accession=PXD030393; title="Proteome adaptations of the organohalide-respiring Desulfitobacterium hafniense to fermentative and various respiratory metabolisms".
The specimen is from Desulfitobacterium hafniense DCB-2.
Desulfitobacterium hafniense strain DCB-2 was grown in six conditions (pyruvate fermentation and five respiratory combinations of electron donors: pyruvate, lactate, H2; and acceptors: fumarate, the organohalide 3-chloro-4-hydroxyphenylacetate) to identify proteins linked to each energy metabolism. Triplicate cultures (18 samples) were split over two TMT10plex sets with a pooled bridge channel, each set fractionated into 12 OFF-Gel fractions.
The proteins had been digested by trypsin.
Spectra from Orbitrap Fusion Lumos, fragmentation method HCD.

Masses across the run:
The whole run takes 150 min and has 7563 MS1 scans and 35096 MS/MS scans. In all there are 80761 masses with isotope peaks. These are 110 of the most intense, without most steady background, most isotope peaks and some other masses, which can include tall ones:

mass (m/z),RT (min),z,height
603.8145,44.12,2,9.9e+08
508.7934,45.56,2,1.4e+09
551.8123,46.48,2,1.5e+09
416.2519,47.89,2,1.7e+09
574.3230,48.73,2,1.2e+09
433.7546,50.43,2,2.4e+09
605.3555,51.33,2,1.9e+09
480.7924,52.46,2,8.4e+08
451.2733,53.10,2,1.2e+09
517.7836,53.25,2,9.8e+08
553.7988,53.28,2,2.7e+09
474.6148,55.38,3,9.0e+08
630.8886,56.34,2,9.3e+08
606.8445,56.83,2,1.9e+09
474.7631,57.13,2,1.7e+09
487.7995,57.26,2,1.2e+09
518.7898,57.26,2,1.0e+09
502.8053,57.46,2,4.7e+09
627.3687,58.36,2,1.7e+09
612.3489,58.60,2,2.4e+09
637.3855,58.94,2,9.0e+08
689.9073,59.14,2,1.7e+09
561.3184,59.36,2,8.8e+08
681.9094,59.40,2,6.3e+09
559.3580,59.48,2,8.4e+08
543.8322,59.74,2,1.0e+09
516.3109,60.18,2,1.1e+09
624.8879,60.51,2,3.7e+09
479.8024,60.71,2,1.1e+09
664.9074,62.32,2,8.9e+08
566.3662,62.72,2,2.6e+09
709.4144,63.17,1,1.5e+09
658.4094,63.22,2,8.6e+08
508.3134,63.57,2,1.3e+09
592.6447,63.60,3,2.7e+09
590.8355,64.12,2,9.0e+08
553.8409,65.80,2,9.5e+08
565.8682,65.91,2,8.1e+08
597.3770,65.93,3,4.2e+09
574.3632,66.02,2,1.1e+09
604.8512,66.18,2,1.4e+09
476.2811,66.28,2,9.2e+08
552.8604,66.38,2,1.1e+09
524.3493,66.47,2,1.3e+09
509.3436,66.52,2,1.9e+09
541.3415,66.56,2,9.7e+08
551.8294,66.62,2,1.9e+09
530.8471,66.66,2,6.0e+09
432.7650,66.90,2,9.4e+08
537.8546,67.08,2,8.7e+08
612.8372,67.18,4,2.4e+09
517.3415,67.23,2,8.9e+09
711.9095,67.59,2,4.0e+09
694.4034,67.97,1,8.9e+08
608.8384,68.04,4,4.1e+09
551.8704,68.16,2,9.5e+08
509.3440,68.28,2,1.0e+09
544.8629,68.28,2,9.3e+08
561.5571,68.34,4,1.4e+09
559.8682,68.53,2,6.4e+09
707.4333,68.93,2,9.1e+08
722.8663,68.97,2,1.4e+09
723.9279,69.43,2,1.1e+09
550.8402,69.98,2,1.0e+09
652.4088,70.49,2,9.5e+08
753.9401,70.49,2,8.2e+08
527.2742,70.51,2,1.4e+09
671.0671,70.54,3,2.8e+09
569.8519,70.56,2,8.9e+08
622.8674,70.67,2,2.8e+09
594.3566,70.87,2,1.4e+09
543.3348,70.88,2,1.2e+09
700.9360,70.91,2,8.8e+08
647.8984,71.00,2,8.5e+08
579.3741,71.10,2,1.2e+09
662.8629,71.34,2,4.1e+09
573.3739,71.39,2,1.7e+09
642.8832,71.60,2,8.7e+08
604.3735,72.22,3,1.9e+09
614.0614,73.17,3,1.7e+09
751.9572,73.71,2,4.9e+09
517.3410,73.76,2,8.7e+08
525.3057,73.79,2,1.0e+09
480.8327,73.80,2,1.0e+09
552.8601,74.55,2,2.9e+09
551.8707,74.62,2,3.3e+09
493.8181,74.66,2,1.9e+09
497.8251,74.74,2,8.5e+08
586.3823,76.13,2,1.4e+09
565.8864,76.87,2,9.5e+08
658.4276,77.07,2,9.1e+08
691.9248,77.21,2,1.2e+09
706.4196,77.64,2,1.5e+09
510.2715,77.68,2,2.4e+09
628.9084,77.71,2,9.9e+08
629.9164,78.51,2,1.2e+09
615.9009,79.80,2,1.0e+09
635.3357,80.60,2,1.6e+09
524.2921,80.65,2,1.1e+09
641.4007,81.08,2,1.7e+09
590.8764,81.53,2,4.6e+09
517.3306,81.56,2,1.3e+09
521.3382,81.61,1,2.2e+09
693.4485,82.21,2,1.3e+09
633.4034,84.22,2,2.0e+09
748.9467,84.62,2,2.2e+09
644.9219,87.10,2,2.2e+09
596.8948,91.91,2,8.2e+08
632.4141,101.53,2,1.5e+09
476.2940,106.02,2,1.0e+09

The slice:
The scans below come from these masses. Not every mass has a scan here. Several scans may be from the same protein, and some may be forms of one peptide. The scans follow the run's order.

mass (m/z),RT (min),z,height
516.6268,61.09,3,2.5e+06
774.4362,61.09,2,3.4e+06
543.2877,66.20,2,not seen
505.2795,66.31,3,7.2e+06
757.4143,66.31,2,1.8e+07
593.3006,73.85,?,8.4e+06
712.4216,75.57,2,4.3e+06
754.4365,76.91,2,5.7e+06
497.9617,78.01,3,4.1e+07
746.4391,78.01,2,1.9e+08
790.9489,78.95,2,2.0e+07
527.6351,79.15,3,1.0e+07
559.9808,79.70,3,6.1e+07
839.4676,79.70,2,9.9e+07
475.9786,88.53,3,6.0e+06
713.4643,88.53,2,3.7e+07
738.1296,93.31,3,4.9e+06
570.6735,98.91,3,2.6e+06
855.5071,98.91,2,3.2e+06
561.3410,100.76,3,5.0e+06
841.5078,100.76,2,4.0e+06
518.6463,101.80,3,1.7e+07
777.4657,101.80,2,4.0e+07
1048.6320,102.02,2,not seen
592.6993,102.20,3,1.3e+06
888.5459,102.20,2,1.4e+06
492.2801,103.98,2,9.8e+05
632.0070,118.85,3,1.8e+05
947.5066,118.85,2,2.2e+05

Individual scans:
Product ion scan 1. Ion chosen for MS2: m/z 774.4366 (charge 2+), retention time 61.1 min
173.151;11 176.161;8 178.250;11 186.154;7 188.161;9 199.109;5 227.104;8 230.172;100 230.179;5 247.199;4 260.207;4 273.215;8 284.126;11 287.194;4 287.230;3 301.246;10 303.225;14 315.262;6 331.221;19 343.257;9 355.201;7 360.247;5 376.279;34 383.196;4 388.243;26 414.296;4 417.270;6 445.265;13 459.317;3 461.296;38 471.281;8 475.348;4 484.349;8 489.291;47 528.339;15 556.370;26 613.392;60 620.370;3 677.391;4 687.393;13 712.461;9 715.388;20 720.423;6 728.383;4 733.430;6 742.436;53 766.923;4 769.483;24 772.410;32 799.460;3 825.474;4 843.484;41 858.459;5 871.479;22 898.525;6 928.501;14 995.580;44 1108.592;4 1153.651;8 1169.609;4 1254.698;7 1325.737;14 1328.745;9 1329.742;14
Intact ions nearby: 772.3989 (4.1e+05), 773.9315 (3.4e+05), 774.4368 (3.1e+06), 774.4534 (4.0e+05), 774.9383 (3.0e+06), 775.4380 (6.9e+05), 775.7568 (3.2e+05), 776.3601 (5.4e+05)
Possible peptides:
1. [TMT6plex]-TGTPEGVGPM[Oxidation]K[TMT6plex] (90%)
2. [TMT6plex]-TGTPEGVGP[Oxidation]MK[TMT6plex] (10%)
Too few site-determining ions to place the modification firmly.
From: 5-carboxymethyl-2-hydroxymuconate Delta-isomerase (Dhaf_3056, B8G018)
Identified fragments under the best match: y1 376.279, y3 620.370, y4 677.391, b1 331.221, b2 388.243, b3 489.291, b5 715.388, b6 772.410, b7 871.479, b8 928.501, y2-64 459.317, y3-64 556.370, y4-64 613.392, y5-64 712.461, y6-64 769.483, y7-64 898.525, y8-64 995.580, y10-64 1153.651, b3-18 471.281, b10-64 1108.592, a1 303.225, a2 360.247, a3 461.296, a5 687.393, a7 843.484, parent-64^2 742.436, PEG internal 284.126, PEGV internal 383.196, intact tag 230.172

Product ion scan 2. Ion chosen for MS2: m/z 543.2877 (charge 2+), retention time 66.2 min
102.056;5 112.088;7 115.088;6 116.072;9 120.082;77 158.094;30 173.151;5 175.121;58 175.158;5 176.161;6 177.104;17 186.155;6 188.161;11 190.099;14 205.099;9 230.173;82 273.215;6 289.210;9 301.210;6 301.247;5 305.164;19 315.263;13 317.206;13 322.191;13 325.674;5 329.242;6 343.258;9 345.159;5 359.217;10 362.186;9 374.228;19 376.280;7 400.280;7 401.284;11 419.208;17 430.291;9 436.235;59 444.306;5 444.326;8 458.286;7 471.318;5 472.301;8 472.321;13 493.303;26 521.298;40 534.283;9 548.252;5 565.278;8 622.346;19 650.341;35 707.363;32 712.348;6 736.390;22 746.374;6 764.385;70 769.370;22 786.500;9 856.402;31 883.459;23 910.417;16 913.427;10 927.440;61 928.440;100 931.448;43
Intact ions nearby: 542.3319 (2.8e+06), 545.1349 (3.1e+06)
Possible peptides:
1. [TMT6plex]-SGFEGGFR (99%)
From: Zinc-finger domain-containing protein (Dhaf_1113, B8FZU9)
Identified fragments: y1 175.121, y2 322.191, y4 436.235, y5 565.278, y6 712.348, y7 769.370, b1 317.206, b2 374.228, b3 521.298, b4 650.341, b5 707.363, b6 764.385, y1-17 158.094, y2-17 305.164, y3-17 362.186, y4-17 419.208, y5-17 548.252, b6-18 746.374, a1 289.210, a3 493.303, a4 622.346, a6 736.390, parent-18^2 534.283, GF-28 internal 177.104, GF internal 205.099, immonium E 102.056, immonium R-17 112.088, immonium F 120.082, intact tag 230.173

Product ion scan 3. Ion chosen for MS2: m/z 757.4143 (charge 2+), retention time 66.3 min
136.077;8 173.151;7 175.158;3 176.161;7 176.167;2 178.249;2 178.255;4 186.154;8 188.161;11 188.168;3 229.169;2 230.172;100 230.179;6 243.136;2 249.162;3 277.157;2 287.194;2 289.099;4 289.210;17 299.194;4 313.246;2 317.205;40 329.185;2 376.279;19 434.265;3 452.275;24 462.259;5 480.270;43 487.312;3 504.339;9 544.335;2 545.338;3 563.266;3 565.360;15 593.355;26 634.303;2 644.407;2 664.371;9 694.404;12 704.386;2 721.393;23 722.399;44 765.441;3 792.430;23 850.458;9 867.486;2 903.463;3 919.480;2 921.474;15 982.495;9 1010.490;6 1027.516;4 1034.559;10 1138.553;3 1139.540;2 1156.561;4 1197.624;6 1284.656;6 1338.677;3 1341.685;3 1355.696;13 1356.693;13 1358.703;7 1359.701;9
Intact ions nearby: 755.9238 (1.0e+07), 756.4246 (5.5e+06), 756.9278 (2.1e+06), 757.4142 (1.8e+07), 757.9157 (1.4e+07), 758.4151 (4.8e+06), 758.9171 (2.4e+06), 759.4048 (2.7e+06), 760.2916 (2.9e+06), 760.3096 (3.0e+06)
Possible peptides:
1. [TMT6plex]-SYLEAGC[Carbamidomethyl]QK[TMT6plex] (99%)
From: 5-carboxymethyl-2-hydroxymuconate Delta-isomerase (Dhaf_3056, B8G018)
Identified fragments: y1 376.279, y2 504.339, y3 664.371, y4 721.393, y5 792.430, y6 921.474, y7 1034.559, y8 1197.624, b1 317.205, b2 480.270, b3 593.355, b4 722.399, b6 850.458, b7 1010.490, b8 1138.553, y2-17 487.312, y6-18 903.463, b2-18 462.259, b4-18 704.386, a1 289.210, a2 452.275, a3 565.360, a4 694.404, a7 982.495, LE internal 243.136, YL-28 internal 249.162, YL internal 277.157, C[Carbamidomethyl]Q internal 289.099, immonium Y 136.077, intact tag 230.172

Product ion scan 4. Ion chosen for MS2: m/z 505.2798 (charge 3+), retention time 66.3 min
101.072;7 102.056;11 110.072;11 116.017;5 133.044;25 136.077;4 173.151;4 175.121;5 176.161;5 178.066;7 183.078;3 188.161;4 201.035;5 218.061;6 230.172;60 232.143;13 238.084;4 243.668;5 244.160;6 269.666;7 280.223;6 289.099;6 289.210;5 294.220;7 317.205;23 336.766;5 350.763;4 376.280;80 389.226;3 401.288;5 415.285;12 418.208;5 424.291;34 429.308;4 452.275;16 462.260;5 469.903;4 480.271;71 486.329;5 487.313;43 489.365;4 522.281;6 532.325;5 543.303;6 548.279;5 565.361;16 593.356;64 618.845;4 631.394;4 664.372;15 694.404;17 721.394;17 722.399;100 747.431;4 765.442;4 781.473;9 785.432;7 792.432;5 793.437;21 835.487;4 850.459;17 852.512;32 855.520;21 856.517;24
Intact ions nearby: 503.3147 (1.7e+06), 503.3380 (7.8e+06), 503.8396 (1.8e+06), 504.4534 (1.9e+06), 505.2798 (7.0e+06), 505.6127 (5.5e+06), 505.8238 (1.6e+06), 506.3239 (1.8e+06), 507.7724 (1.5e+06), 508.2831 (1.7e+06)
The same neutral mass as scan 3, in a different charge state and at about the same time. The peaks in common include that scan's b2, b3, b4, b6, y1, y3, y4 and y5.
Possible peptides:
1. [TMT6plex]-SYLEAGC[Carbamidomethyl]QK[TMT6plex] (99%)
From: 5-carboxymethyl-2-hydroxymuconate Delta-isomerase (Dhaf_3056, B8G018)
Identified fragments: y1 376.280, y3 664.372, y4 721.394, y5 792.432, b1 317.205, b2 480.271, b3 593.356, b4 722.399, b5 793.437, b6 850.459, y2-18 486.329, y2-17 487.313, y2-17^2 244.160, b2-18 462.260, a1 289.210, a2 452.275, a3 565.361, a4 694.404, a5 765.442, GC[Carbamidomethyl] internal 218.061, C[Carbamidomethyl]Q internal 289.099, immonium Q 101.072, immonium E 102.056, immonium C(cam) 133.044, immonium Y 136.077, intact tag 230.172

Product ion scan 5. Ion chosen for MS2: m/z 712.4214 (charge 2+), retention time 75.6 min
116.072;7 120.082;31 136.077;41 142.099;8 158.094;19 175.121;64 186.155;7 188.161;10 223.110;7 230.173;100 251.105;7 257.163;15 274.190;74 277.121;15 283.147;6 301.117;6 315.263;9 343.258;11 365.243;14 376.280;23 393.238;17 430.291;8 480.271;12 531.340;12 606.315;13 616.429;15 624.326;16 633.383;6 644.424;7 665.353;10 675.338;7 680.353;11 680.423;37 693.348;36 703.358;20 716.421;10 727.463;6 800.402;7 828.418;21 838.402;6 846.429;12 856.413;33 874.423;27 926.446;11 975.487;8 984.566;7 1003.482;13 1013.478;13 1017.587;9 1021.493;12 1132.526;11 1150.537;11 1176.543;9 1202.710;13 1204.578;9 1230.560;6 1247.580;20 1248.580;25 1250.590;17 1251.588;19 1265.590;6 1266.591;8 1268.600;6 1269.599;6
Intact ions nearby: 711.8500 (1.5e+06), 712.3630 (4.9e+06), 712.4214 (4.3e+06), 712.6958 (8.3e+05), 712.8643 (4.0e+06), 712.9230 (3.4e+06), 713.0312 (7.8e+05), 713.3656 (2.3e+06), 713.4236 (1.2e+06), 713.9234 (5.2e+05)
Possible peptides:
1. [TMT6plex]-LSTIM[Oxidation]AADK[TMT6plex] (75%)
2. anything else (25%)
From: ABC transporter related (Dhaf_0341, B8G1N5), if the peptide is right
Identified fragments: y1 376.280, y4 633.383, b1 343.258, b2 430.291, b3 531.340, b4 644.424, y5-64 716.421, y8-64 1017.587, b5-64 727.463, b8-64 984.566, a1 315.263, a4 616.429, parent-64^2 680.423, intact tag 230.173

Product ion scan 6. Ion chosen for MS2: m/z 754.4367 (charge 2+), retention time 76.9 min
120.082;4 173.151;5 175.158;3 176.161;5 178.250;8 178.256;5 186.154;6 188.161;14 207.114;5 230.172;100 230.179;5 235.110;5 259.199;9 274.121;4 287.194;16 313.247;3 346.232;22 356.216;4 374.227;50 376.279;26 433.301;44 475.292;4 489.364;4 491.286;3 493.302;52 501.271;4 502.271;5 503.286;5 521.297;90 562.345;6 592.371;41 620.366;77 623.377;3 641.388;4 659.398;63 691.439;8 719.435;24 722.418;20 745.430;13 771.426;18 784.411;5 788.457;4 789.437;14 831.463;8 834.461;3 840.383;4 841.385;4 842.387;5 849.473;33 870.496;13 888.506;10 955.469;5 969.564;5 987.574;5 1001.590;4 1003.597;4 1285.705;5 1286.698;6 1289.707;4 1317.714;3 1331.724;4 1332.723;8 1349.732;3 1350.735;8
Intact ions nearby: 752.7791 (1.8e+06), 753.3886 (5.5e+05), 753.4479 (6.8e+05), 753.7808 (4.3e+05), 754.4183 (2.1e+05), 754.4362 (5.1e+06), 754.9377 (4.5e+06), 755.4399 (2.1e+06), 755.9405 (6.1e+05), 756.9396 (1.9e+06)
Possible peptides: none found

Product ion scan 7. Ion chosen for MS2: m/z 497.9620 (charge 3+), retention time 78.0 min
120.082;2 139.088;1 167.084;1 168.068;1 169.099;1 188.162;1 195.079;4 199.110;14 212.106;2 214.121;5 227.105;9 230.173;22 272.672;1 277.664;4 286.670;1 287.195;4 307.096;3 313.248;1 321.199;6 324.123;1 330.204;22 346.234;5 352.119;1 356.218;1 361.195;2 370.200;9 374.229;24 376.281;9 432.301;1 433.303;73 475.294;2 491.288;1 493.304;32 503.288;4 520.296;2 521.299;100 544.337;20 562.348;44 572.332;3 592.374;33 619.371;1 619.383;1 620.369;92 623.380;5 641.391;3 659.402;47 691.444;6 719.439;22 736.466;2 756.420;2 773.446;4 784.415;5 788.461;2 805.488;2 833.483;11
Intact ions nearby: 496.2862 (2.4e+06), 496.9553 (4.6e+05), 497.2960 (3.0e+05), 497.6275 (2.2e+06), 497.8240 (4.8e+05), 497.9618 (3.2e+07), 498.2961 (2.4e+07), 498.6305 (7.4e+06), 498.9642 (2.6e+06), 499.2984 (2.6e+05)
Possible peptides:
1. [TMT6plex]-GSFVVNPEGK[TMT6plex] (99%)
From: Alkyl hydroperoxide reductase C (Dhaf_0476, B8FTZ4)
Identified fragments: y1 376.281, y2 433.303, y3 562.348, y4 659.402, y4^2 330.204, y5 773.446, b1 287.195, b2 374.229, b3 521.299, b4 620.369, b5 719.439, b6 833.483, y3-18 544.337, y3-18^2 272.672, y4-18 641.391, y4-18^2 321.199, y5-17 756.420, b2-18 356.218, b3-18 503.288, a2 346.234, a3 493.304, a4 592.374, a5 691.444, a6 805.488, PE-28 internal 199.110, NP internal 212.106, VN internal 214.121, PE internal 227.105, immonium F 120.082, intact tag 230.173

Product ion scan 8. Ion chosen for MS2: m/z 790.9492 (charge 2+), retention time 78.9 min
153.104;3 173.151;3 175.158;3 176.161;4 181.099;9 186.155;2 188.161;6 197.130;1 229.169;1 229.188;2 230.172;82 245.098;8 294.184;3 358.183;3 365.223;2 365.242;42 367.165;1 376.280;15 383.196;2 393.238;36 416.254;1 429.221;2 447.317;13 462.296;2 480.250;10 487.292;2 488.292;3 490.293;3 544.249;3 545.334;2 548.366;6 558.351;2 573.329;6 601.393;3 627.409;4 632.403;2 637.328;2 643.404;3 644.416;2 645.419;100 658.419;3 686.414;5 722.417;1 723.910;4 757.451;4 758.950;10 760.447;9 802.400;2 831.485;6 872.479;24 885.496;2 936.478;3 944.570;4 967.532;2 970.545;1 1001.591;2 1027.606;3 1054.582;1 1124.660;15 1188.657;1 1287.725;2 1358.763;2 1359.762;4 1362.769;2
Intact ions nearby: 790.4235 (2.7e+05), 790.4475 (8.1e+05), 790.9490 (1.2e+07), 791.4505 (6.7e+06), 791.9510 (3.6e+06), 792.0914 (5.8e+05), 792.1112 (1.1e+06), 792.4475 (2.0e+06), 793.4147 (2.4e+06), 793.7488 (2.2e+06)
Possible peptides:
1. [TMT6plex]-YPM[Oxidation]LADPTAK[TMT6plex] (99%)
From: Alkyl hydroperoxide reductase C (Dhaf_0476, B8FTZ4)
Identified fragments: y1 376.280, y2 447.317, y3 548.366, y4 645.419, y5 760.447, y6 831.485, y7 944.570, y9 1188.657, b1 393.238, b2 490.293, b3 637.328, b6 936.478, y4-18 627.409, y8-64 1027.606, y9-64 1124.660, b3-64 573.329, b4-64 686.414, b5-64 757.451, b6-64 872.479, a1 365.242, a2 462.296, parent-64^2 758.950, PM[Oxidation] internal 245.098, PM[Oxidation]L internal 358.183, PM[Oxidation]LA internal 429.221, PM[Oxidation]LAD internal 544.249, intact tag 230.172

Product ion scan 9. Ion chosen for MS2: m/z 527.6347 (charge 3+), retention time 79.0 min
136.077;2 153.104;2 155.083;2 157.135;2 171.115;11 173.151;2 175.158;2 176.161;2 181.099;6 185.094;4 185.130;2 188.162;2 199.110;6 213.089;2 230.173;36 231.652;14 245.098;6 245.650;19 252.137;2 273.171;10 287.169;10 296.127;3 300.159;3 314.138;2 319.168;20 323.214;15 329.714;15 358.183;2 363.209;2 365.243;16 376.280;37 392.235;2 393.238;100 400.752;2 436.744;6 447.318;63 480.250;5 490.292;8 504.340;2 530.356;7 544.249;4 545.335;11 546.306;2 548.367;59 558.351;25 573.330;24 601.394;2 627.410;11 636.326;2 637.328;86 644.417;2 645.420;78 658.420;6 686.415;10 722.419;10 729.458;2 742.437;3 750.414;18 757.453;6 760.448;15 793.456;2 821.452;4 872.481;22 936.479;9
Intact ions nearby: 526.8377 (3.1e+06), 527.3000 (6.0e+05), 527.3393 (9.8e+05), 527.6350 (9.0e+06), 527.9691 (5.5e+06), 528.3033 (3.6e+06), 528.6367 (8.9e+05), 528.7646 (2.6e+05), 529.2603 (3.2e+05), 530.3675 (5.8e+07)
The same neutral mass as scan 8, in a different charge state and at about the same time. Shared peaks include that scan's b2, b3, b6, y1, y2, y3, y4 and y5.
Possible peptides:
1. [TMT6plex]-YPM[Oxidation]LADPTAK[TMT6plex] (99%)
From: Alkyl hydroperoxide reductase C (Dhaf_0476, B8FTZ4)
Identified fragments: y1 376.280, y2 447.318, y3 548.367, y4 645.420, y4^2 323.214, y5 760.448, y8^2 546.306, b1 393.238, b2 490.292, b3 637.328, b4 750.414, b5 821.452, b6 936.479, y3-18 530.356, y4-18 627.410, y5-18 742.437, b3-64 573.330, b4-64 686.415, b5-64 757.453, b6-64 872.481, a1 365.243, a4 722.419, a5 793.456, LA-28 internal 157.135, PT-28 internal 171.115, PT-18 internal 181.099, DP-28 internal 185.094, LA internal 185.130, PT internal 199.110, DP internal 213.089, PM[Oxidation] internal 245.098, DPT-18 internal 296.127, LAD internal 300.159, DPT internal 314.138, PM[Oxidation]L internal 358.183, PM[Oxidation]LAD internal 544.249, immonium Y 136.077, intact tag 230.173

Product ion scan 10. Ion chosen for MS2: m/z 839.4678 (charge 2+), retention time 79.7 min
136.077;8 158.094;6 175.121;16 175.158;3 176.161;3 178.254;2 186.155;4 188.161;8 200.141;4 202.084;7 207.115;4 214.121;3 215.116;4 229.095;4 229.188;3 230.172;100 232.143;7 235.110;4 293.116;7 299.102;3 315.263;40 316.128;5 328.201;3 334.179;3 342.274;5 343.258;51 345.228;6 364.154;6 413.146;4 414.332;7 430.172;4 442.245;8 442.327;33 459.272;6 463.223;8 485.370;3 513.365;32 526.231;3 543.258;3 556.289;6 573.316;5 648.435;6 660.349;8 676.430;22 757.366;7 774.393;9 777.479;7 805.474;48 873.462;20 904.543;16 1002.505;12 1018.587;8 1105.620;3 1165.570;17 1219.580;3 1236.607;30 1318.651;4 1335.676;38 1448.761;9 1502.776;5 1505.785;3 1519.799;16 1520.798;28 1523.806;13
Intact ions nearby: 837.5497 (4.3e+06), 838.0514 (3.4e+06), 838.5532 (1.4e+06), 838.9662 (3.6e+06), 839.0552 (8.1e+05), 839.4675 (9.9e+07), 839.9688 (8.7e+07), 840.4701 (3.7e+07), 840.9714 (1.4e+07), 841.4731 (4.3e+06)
Possible peptides:
1. [TMT6plex]-IVAYEVNSNNIGR (99%)
From: Alkyl hydroperoxide reductase C (Dhaf_0476, B8FTZ4)
Identified fragments: y1 175.121, y2 232.143, y3 345.228, y4 459.272, y5 573.316, y6 660.349, y7 774.393, y8 873.462, y9 1002.505, y10 1165.570, y11 1236.607, y12 1335.676, b1 343.258, b2 442.327, b3 513.365, b4 676.430, b5 805.474, b6 904.543, b7 1018.587, b8 1105.620, y1-17 158.094, y2-17 215.116, y3-17 328.201, y4-17 442.245, y5-17 556.289, y7-17 757.366, y11-17 1219.580, y12-17 1318.651, a1 315.263, a2 414.332, a3 485.370, a4 648.435, a5 777.479, NS internal 202.084, AY-28 internal 207.115, VN internal 214.121, NN internal 229.095, AY internal 235.110, YE internal 293.116, NSN internal 316.128, VAY internal 334.179, AYE internal 364.154, NSNN internal 430.172, VAYE internal 463.223, immonium Y 136.077, intact tag 230.172

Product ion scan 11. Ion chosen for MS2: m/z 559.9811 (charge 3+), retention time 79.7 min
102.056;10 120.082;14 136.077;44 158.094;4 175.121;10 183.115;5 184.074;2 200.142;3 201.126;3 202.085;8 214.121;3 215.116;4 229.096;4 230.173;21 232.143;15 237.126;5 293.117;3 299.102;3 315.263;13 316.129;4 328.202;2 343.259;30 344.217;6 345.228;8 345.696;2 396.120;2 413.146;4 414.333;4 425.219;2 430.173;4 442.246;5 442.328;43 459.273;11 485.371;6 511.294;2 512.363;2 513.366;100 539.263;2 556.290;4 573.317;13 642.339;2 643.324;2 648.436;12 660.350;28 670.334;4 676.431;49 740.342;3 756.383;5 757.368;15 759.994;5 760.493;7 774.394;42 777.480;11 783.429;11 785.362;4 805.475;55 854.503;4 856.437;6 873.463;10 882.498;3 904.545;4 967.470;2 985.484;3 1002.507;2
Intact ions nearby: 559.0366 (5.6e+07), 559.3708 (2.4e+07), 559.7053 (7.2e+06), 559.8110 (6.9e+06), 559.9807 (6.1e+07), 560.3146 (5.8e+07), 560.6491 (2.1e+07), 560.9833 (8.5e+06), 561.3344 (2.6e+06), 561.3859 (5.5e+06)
The same neutral mass as scan 10, in a different charge state and at about the same time. Shared peaks include that scan's y2, y3, y4, y5, y6, y7, y8 and y9.
Possible peptides:
1. [TMT6plex]-IVAYEVNSNNIGR (99%)
From: Alkyl hydroperoxide reductase C (Dhaf_0476, B8FTZ4)
Identified fragments: y1 175.121, y2 232.143, y3 345.228, y4 459.273, y5 573.317, y6 660.350, y7 774.394, y8 873.463, y9 1002.507, b1 343.259, b2 442.328, b3 513.366, b4 676.431, b5 805.475, b6 904.545, y1-17 158.094, y2-17 215.116, y3-17 328.202, y4-17 442.246, y5-17 556.290, y6-18 642.339, y6-17 643.324, y7-18 756.383, y7-17 757.368, y8-17 856.437, y9-17 985.484, a1 315.263, a2 414.333, a3 485.371, a4 648.436, a5 777.480, NS-18 internal 184.074, NS internal 202.085, VN internal 214.121, NN internal 229.096, YE internal 293.117, NSN internal 316.129, NSNN internal 430.173, immonium E 102.056, immonium Y 136.077, intact tag 230.173

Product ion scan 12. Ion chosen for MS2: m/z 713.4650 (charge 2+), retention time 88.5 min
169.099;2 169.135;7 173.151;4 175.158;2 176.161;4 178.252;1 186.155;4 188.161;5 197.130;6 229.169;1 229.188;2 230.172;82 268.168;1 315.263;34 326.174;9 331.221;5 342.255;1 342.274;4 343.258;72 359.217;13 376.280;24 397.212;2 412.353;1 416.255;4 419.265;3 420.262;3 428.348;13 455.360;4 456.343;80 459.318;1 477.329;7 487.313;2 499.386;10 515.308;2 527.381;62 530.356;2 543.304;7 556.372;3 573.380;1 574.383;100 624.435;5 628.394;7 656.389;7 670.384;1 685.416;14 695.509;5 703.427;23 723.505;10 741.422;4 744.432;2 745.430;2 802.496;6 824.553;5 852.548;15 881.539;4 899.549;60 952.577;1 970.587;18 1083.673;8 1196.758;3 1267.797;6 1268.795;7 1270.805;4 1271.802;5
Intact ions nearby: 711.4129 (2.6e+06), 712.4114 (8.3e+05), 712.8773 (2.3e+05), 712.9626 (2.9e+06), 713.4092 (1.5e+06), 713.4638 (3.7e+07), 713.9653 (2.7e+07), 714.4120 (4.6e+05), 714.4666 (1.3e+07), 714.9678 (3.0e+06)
Possible peptides:
1. [TMT6plex]-LLAPVEPTK[TMT6plex] (99%)
From: 5-carboxymethyl-2-hydroxymuconate Delta-isomerase (Dhaf_3056, B8G018)
Identified fragments: y1 376.280, y2 477.329, y3 574.383, y4 703.427, y5 802.496, y6 899.549, y7 970.587, y8 1083.673, b1 343.258, b2 456.343, b3 527.381, b4 624.435, b5 723.505, b6 852.548, y2-18 459.318, y3-18 556.372, y4-18 685.416, y6-18 881.539, y7-18 952.577, a1 315.263, a2 428.348, a3 499.386, a5 695.509, a6 824.553, AP internal 169.099, PV-28 internal 169.135, PV internal 197.130, APV internal 268.168, PVE internal 326.174, APVE internal 397.212, intact tag 230.172

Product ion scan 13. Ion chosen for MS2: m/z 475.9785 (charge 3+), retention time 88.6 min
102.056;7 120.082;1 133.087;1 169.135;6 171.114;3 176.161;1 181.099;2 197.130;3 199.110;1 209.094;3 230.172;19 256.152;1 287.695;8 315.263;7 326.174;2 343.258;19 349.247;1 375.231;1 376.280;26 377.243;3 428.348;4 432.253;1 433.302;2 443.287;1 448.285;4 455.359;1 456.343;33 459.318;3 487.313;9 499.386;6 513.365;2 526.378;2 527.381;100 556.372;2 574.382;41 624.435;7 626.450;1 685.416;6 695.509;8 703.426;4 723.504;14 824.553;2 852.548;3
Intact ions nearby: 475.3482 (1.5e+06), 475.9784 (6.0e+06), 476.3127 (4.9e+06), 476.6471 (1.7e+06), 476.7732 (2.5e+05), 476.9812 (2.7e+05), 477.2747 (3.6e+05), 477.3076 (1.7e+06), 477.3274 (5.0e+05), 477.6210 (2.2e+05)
Same neutral mass as scan 12, at another charge and at about the same time. Recurring here: scan 12's b2, b3, b4, b5, b6, y1, y3 and y4.
Possible peptides:
1. [TMT6plex]-LLAPVEPTK[TMT6plex] (99%)
From: 5-carboxymethyl-2-hydroxymuconate Delta-isomerase (Dhaf_3056, B8G018)
Identified fragments: y1 376.280, y3 574.382, y3^2 287.695, y4 703.426, b1 343.258, b2 456.343, b3 527.381, b4 624.435, b5 723.504, b6 852.548, y2-18 459.318, y3-18 556.372, y4-18 685.416, a1 315.263, a2 428.348, a3 499.386, a5 695.509, a6 824.553, PV-28 internal 169.135, PT-28 internal 171.114, PT-18 internal 181.099, PV internal 197.130, PT internal 199.110, PVE internal 326.174, immonium E 102.056, intact tag 230.172

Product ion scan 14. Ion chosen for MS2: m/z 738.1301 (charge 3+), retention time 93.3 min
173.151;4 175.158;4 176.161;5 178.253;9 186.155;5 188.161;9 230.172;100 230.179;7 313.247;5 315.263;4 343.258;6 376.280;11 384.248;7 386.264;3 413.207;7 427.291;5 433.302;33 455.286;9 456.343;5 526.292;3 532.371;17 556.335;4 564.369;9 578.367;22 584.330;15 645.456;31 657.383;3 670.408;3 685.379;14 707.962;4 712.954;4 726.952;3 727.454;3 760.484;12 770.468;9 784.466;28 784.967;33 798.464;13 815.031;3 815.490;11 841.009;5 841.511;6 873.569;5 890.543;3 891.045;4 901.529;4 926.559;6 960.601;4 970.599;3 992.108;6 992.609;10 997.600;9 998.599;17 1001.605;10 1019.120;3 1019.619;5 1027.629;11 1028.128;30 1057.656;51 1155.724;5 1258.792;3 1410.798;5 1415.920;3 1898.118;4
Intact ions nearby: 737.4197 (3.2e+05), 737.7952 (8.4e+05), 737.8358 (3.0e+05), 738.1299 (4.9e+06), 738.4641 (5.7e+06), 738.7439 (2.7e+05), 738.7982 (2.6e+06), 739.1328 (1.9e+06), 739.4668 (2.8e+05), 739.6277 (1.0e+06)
Possible peptides:
1. [TMT6plex]-PGAETLK[TMT6plex]PSLDLVGK[TMT6plex] (99%)
From: Alkyl hydroperoxide reductase C (Dhaf_0476, B8FTZ4)
Identified fragments: y1 376.280, y2 433.302, y3 532.371, y4 645.456, y5 760.484, y6 873.569, y7 960.601, y8 1057.656, y9^2 707.962, y11^2 815.031, b2 384.248, b3 455.286, b4 584.330, b5 685.379, b6 798.464, b7 1155.724, b7^2 578.367, b9^2 670.408, b10^2 726.952, b11^2 784.466, b12^2 841.009, b13^2 890.543, a3 427.291, a4 556.335, a5 657.383, a6 770.468, PSLD internal 413.207, PSLDL internal 526.292, intact tag 230.172, b10^2 isotope 727.454, b11^2 isotope 784.967, b12^2 isotope 841.511, b13^2 isotope 891.045

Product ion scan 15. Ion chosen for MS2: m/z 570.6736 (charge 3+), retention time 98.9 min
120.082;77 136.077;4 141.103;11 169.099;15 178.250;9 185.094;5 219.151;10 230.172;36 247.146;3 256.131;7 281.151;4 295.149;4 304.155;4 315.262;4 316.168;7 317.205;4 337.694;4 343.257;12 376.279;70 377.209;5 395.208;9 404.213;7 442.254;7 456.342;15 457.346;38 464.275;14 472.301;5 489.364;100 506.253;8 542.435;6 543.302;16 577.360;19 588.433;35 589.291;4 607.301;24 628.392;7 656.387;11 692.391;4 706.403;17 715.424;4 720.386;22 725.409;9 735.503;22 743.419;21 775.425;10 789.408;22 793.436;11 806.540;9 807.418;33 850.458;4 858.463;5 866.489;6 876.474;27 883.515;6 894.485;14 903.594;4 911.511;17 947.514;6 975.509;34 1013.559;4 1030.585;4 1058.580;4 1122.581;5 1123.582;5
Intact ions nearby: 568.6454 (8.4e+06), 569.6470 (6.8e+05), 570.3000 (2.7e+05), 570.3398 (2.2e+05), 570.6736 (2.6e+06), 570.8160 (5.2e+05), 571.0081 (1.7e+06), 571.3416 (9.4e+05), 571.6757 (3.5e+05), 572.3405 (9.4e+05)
Possible peptides:
1. [TMT6plex]-M[Oxidation]ETISPAFVLK[TMT6plex] (99%)
From: ABC transporter related (Dhaf_0341, B8G1N5)
Identified fragments: y1 376.279, y2 489.364, y3 588.433, y4 735.503, y5 806.540, y6 903.594, b1 377.209, b2 506.253, b3 607.301, b4 720.386, b5 807.418, b7 975.509, b8 1122.581, b2-64 442.254, b3-64 543.302, b3-18 589.291, b4-64 656.387, b5-64 743.419, b5-18 789.408, b7-64 911.511, b8-64 1058.580, a4 692.391, a7 947.514, PA-28 internal 141.103, PA internal 169.099, SP internal 185.094, FV-28 internal 219.151, FV internal 247.146, SPA internal 256.131, PAF internal 316.168, immonium F 120.082, intact tag 230.172, b8 isotope 1123.582

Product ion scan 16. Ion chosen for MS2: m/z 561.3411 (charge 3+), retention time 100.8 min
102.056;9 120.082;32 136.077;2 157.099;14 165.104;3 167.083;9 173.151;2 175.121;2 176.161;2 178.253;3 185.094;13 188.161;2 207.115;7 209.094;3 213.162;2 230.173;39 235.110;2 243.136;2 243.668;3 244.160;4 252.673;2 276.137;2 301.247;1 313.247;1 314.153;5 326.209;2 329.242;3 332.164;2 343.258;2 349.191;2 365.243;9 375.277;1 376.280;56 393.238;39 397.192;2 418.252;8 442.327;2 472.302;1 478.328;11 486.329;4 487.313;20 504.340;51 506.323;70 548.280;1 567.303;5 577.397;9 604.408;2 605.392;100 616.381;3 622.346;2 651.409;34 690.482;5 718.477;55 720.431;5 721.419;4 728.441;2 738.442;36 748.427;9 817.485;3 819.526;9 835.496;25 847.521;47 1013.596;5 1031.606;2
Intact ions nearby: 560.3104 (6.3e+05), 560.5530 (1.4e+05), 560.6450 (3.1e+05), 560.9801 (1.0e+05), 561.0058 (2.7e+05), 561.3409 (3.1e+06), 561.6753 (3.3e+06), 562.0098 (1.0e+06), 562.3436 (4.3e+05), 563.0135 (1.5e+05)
Possible peptides:
1. [TMT6plex]-YIVLEPSFQK[TMT6plex] (99%)
From: Uncharacterized protein (Dhaf_3125, B8G087)
Identified fragments: y1 376.280, y2 504.340, y2^2 252.673, y3 651.409, y3^2 326.209, y4 738.442, y5 835.496, y5^2 418.252, b1 393.238, b2 506.323, b3 605.392, b4 718.477, b5 847.521, b7 1031.606, y2-18 486.329, y2-17 487.313, y2-17^2 244.160, y4-18 720.431, y4-17 721.419, y5-18 817.485, b7-18 1013.596, a1 365.243, a2 478.328, a3 577.397, a4 690.482, a5 819.526, PS-28 internal 157.099, PS-18 internal 167.083, PS internal 185.094, SF-28 internal 207.115, IV internal 213.162, SF internal 235.110, LE internal 243.136, FQ internal 276.137, PSF-18 internal 314.153, PSF internal 332.164, immonium E 102.056, immonium F 120.082, immonium Y 136.077, intact tag 230.173

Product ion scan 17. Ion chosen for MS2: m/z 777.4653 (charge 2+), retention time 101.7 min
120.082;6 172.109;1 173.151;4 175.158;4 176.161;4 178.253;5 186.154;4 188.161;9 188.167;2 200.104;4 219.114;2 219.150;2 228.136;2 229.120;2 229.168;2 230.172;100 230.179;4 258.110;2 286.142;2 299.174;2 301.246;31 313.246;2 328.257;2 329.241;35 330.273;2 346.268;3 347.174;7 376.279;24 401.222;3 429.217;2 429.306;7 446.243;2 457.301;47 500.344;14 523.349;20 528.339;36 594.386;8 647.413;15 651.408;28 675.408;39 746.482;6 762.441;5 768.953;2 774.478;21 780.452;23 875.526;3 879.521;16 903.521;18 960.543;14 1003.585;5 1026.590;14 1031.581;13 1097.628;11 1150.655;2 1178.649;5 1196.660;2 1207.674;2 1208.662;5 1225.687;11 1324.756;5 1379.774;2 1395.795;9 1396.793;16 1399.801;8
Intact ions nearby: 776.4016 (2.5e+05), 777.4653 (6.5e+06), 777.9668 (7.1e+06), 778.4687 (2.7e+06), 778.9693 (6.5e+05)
Possible peptides:
1. [TMT6plex]-VQAFVEGAFK[TMT6plex] (99%)
From: Alkyl hydroperoxide reductase C (Dhaf_0476, B8FTZ4)
Identified fragments: y1 376.279, y2 523.349, y3 594.386, y4 651.408, y5 780.452, y6 879.521, y7 1026.590, y8 1097.628, y9 1225.687, b1 329.241, b2 457.301, b3 528.339, b4 675.408, b5 774.478, b6 903.521, b7 960.543, b8 1031.581, b9 1178.649, y5-18 762.441, y9-18 1207.674, y9-17 1208.662, a1 301.246, a2 429.306, a3 500.344, a4 647.413, a5 746.482, a6 875.526, a8 1003.585, a9 1150.655, parent-17^2 768.953, QA-28 internal 172.109, QA internal 200.104, AF internal 219.114, VE internal 229.120, EGA internal 258.110, VEG internal 286.142, QAF internal 347.174, QAFV internal 446.243, immonium F 120.082, intact tag 230.172

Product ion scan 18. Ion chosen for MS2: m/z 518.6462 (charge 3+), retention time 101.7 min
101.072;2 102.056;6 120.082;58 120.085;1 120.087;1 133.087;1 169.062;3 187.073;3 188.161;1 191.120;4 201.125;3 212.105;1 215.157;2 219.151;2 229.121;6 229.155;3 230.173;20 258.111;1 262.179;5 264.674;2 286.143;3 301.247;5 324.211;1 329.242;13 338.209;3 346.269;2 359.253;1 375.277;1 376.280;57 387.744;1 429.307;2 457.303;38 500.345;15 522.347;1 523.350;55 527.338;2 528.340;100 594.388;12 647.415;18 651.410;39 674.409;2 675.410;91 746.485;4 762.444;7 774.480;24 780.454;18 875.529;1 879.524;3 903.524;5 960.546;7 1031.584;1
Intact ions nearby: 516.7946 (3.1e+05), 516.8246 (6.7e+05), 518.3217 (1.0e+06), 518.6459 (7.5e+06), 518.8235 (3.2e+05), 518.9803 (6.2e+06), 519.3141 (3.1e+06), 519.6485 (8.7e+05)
The same neutral mass as scan 17, in a different charge state and at about the same time. The peaks in common include scan 17's b7, b8, y1, y2, y3, y4, y5 and y6.
Possible peptides:
1. [TMT6plex]-VQAFVEGAFK[TMT6plex] (99%)
From: Alkyl hydroperoxide reductase C (Dhaf_0476, B8FTZ4)
Identified fragments: y1 376.280, y2 523.350, y2^2 262.179, y3 594.388, y4 651.410, y5 780.454, y6 879.524, b1 329.242, b2 457.303, b3 528.340, b4 675.410, b5 774.480, b6 903.524, b7 960.546, b8 1031.584, y1-17 359.253, y5-18 762.444, a1 301.247, a2 429.307, a3 500.345, a4 647.415, a5 746.485, a6 875.529, EG-18 internal 169.062, EG internal 187.073, VE-28 internal 201.125, VE internal 229.121, EGA internal 258.111, VEG internal 286.143, immonium Q 101.072, immonium E 102.056, immonium F 120.082, intact tag 230.173

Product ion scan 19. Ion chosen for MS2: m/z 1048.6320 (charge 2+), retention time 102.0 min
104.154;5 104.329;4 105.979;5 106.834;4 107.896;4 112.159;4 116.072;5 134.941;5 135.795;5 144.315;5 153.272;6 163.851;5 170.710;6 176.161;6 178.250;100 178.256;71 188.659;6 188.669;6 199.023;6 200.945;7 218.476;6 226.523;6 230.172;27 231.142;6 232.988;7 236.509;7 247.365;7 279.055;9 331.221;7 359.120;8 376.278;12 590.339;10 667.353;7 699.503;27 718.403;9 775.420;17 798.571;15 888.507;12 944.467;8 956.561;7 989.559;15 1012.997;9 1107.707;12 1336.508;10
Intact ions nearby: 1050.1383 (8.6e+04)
Possible peptides:
1. [TMT6plex]-TGTTQGLTPPDVPLLK[TMT6plex] (99%)
From: AMMECR1 domain protein (Dhaf_2680, B8FW94)
Identified fragments: y1 376.278, y4 699.503, y5 798.571, y8 1107.707, b1 331.221, b4 590.339, b5 718.403, b6 775.420, b7 888.507, b8 989.559, intact tag 230.172

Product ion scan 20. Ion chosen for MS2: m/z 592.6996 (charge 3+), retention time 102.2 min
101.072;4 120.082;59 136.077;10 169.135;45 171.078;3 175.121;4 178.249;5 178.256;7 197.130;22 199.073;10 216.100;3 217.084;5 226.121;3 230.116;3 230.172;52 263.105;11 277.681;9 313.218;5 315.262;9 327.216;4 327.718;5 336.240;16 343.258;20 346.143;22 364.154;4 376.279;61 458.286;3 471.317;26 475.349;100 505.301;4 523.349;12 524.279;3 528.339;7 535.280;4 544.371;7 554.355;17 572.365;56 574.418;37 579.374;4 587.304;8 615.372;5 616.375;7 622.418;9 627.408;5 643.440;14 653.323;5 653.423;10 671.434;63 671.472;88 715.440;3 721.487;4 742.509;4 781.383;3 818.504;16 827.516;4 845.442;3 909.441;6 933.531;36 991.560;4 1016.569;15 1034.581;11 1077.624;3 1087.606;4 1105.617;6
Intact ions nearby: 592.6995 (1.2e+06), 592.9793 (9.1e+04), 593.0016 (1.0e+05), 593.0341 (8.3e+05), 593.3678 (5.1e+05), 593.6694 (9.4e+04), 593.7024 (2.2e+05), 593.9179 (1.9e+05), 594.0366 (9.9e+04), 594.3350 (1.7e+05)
Possible peptides:
1. [TMT6plex]-IQTVFDTAPVVK[TMT6plex] (99%)
From: ABC transporter related (Dhaf_0341, B8G1N5)
Identified fragments: y1 376.279, y2 475.349, y3 574.418, y4 671.472, y4^2 336.240, y5 742.509, b1 343.258, b2 471.317, b3 572.365, b4 671.434, b5 818.504, b6 933.531, b7 1034.581, b8 1105.617, b3-18 554.355, b4-18 653.423, b7-18 1016.569, b8-18 1087.606, a1 315.262, a3 544.371, a4 643.440, a8 1077.624, PV-28 internal 169.135, PV internal 197.130, DT-18 internal 199.073, DT internal 217.084, QT internal 230.116, FD internal 263.105, FDT-18 internal 346.143, FDT internal 364.154, immonium Q 101.072, immonium F 120.082, intact tag 230.172

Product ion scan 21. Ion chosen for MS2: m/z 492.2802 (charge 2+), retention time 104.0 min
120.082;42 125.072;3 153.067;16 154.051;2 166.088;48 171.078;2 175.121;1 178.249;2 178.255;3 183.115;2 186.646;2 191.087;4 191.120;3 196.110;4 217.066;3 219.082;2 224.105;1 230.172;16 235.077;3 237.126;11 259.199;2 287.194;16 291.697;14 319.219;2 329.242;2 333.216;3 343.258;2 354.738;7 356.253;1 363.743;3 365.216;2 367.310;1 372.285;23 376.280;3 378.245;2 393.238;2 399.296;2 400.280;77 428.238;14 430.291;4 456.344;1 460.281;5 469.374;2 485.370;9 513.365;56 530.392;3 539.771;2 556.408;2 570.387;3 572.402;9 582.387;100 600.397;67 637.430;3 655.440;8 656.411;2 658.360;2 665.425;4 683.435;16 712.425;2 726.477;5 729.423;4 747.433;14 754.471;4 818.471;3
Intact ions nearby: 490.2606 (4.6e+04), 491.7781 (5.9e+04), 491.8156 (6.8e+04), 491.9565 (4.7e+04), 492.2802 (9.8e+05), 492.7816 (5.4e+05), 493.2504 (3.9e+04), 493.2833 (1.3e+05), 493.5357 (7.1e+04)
Possible peptides:
1. [TMT6plex]-GILSM[Oxidation]AF (99%)
From: Uncharacterized protein (Dhaf_3125, B8G087)
Identified fragments: y1 166.088, y2 237.126, b1 287.194, b2 400.280, b3 513.365, b4 600.397, b5 747.433, b6 818.471, b4-18 582.387, b5-64 683.435, b5-18 729.423, b6-64 754.471, a1 259.199, a2 372.285, a3 485.370, a4 572.402, parent-64^2 460.281, M[Oxidation]A-28 internal 191.087, SM[Oxidation]-18 internal 217.066, M[Oxidation]A internal 219.082, SM[Oxidation] internal 235.077, immonium F 120.082, intact tag 230.172

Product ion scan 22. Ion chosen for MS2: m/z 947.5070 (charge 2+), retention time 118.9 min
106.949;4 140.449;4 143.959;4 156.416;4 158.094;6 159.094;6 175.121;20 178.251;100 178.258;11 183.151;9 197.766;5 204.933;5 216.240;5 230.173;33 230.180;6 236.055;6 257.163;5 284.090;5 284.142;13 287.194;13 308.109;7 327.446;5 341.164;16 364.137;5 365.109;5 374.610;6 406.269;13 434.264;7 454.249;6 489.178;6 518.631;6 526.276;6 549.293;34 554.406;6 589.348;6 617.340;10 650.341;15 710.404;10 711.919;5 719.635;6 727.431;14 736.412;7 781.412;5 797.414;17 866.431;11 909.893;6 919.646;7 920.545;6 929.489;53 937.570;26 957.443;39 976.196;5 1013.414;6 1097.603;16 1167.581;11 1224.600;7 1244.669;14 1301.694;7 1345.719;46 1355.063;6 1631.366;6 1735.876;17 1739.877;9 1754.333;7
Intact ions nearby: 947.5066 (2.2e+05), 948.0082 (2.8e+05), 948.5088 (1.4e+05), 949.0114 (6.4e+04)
Possible peptides:
1. [TMT6plex]-GFDTFC[Carbamidomethyl]PIGPWIVR (99%)
From: 5-carboxymethyl-2-hydroxymuconate Delta-isomerase (Dhaf_3056, B8G018)
Identified fragments: y1 175.121, y6 727.431, y8 937.570, y9 1097.603, y10 1244.669, y11 1345.719, b1 287.194, b2 434.264, b3 549.293, b4 650.341, b5 797.414, b6 957.443, b8 1167.581, b9 1224.600, y1-17 158.094, y2-17 257.163, y6-17 710.404, y8-17 920.545, a2 406.269, PW internal 284.142, FC[Carbamidomethyl] internal 308.109, GPW internal 341.164, IGPW internal 454.249, immonium W 159.094, intact tag 230.173

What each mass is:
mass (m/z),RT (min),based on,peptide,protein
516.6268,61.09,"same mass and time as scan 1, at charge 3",[TMT6plex]-TGTPEGVGPM[Oxidation]K[TMT6plex] (site uncertain),5-carboxymethyl-2-hydroxymuconate Delta-isomerase (B8G018)
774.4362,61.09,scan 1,[TMT6plex]-TGTPEGVGPM[Oxidation]K[TMT6plex] (site uncertain),5-carboxymethyl-2-hydroxymuconate Delta-isomerase (B8G018)
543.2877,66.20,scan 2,[TMT6plex]-SGFEGGFR,Zinc-finger domain-containing protein (B8FZU9)
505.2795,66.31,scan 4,[TMT6plex]-SYLEAGC[Carbamidomethyl]QK[TMT6plex],5-carboxymethyl-2-hydroxymuconate Delta-isomerase (B8G018)
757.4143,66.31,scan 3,[TMT6plex]-SYLEAGC[Carbamidomethyl]QK[TMT6plex],5-carboxymethyl-2-hydroxymuconate Delta-isomerase (B8G018)
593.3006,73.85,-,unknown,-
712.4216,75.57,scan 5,[TMT6plex]-LSTIM[Oxidation]AADK[TMT6plex] (uncertain),"ABC transporter related (B8G1N5), if the peptide is right"
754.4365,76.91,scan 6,unknown,-
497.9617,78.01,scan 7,[TMT6plex]-GSFVVNPEGK[TMT6plex],Alkyl hydroperoxide reductase C (B8FTZ4)
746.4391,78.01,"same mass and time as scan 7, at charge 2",[TMT6plex]-GSFVVNPEGK[TMT6plex],Alkyl hydroperoxide reductase C (B8FTZ4)
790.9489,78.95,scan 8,[TMT6plex]-YPM[Oxidation]LADPTAK[TMT6plex],Alkyl hydroperoxide reductase C (B8FTZ4)
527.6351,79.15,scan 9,[TMT6plex]-YPM[Oxidation]LADPTAK[TMT6plex],Alkyl hydroperoxide reductase C (B8FTZ4)
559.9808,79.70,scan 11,[TMT6plex]-IVAYEVNSNNIGR,Alkyl hydroperoxide reductase C (B8FTZ4)
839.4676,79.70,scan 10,[TMT6plex]-IVAYEVNSNNIGR,Alkyl hydroperoxide reductase C (B8FTZ4)
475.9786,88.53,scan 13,[TMT6plex]-LLAPVEPTK[TMT6plex],5-carboxymethyl-2-hydroxymuconate Delta-isomerase (B8G018)
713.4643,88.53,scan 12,[TMT6plex]-LLAPVEPTK[TMT6plex],5-carboxymethyl-2-hydroxymuconate Delta-isomerase (B8G018)
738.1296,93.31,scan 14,[TMT6plex]-PGAETLK[TMT6plex]PSLDLVGK[TMT6plex],Alkyl hydroperoxide reductase C (B8FTZ4)
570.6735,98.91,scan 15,[TMT6plex]-M[Oxidation]ETISPAFVLK[TMT6plex],ABC transporter related (B8G1N5)
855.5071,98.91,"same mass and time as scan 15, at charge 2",[TMT6plex]-M[Oxidation]ETISPAFVLK[TMT6plex],ABC transporter related (B8G1N5)
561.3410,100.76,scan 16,[TMT6plex]-YIVLEPSFQK[TMT6plex],Uncharacterized protein (B8G087)
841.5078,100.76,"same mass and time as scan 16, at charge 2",[TMT6plex]-YIVLEPSFQK[TMT6plex],Uncharacterized protein (B8G087)
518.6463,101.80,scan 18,[TMT6plex]-VQAFVEGAFK[TMT6plex],Alkyl hydroperoxide reductase C (B8FTZ4)
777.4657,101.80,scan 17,[TMT6plex]-VQAFVEGAFK[TMT6plex],Alkyl hydroperoxide reductase C (B8FTZ4)
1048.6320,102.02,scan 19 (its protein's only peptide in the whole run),[TMT6plex]-TGTTQGLTPPDVPLLK[TMT6plex],AMMECR1 domain protein (B8FW94) (rests on one peptide)
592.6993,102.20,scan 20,[TMT6plex]-IQTVFDTAPVVK[TMT6plex],ABC transporter related (B8G1N5)
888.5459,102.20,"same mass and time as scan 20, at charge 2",[TMT6plex]-IQTVFDTAPVVK[TMT6plex],ABC transporter related (B8G1N5)
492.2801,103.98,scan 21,[TMT6plex]-GILSM[Oxidation]AF,Uncharacterized protein (B8G087)
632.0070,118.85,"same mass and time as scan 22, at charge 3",[TMT6plex]-GFDTFC[Carbamidomethyl]PIGPWIVR,5-carboxymethyl-2-hydroxymuconate Delta-isomerase (B8G018)
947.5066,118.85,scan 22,[TMT6plex]-GFDTFC[Carbamidomethyl]PIGPWIVR,5-carboxymethyl-2-hydroxymuconate Delta-isomerase (B8G018)

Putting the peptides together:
- Scans 1, 3, 4, 12, 13 and 22: 4 peptides of 5-carboxymethyl-2-hydroxymuconate Delta-isomerase (Dhaf_3056, B8G018). These scans cover residues 28-36, 48-56, 157-170 and 221-231 of its 251 residues.
- Scans 7, 8, 9, 10, 11, 14, 17 and 18: 5 peptides of Alkyl hydroperoxide reductase C (Dhaf_0476, B8FTZ4). These scans cover residues 13-22, 94-103, 121-143 and 172-186 of its 187 residues.
- Scans 15 and 20: 2 peptides of ABC transporter related (Dhaf_0341, B8G1N5). These scans cover residues 111-121 and 321-332 of its 592 residues. Scan 5 may belong here too.
- Scans 16 and 21: 2 peptides of Uncharacterized protein (Dhaf_3125, B8G087). These scans cover residues 73-79 and 165-174 of its 197 residues.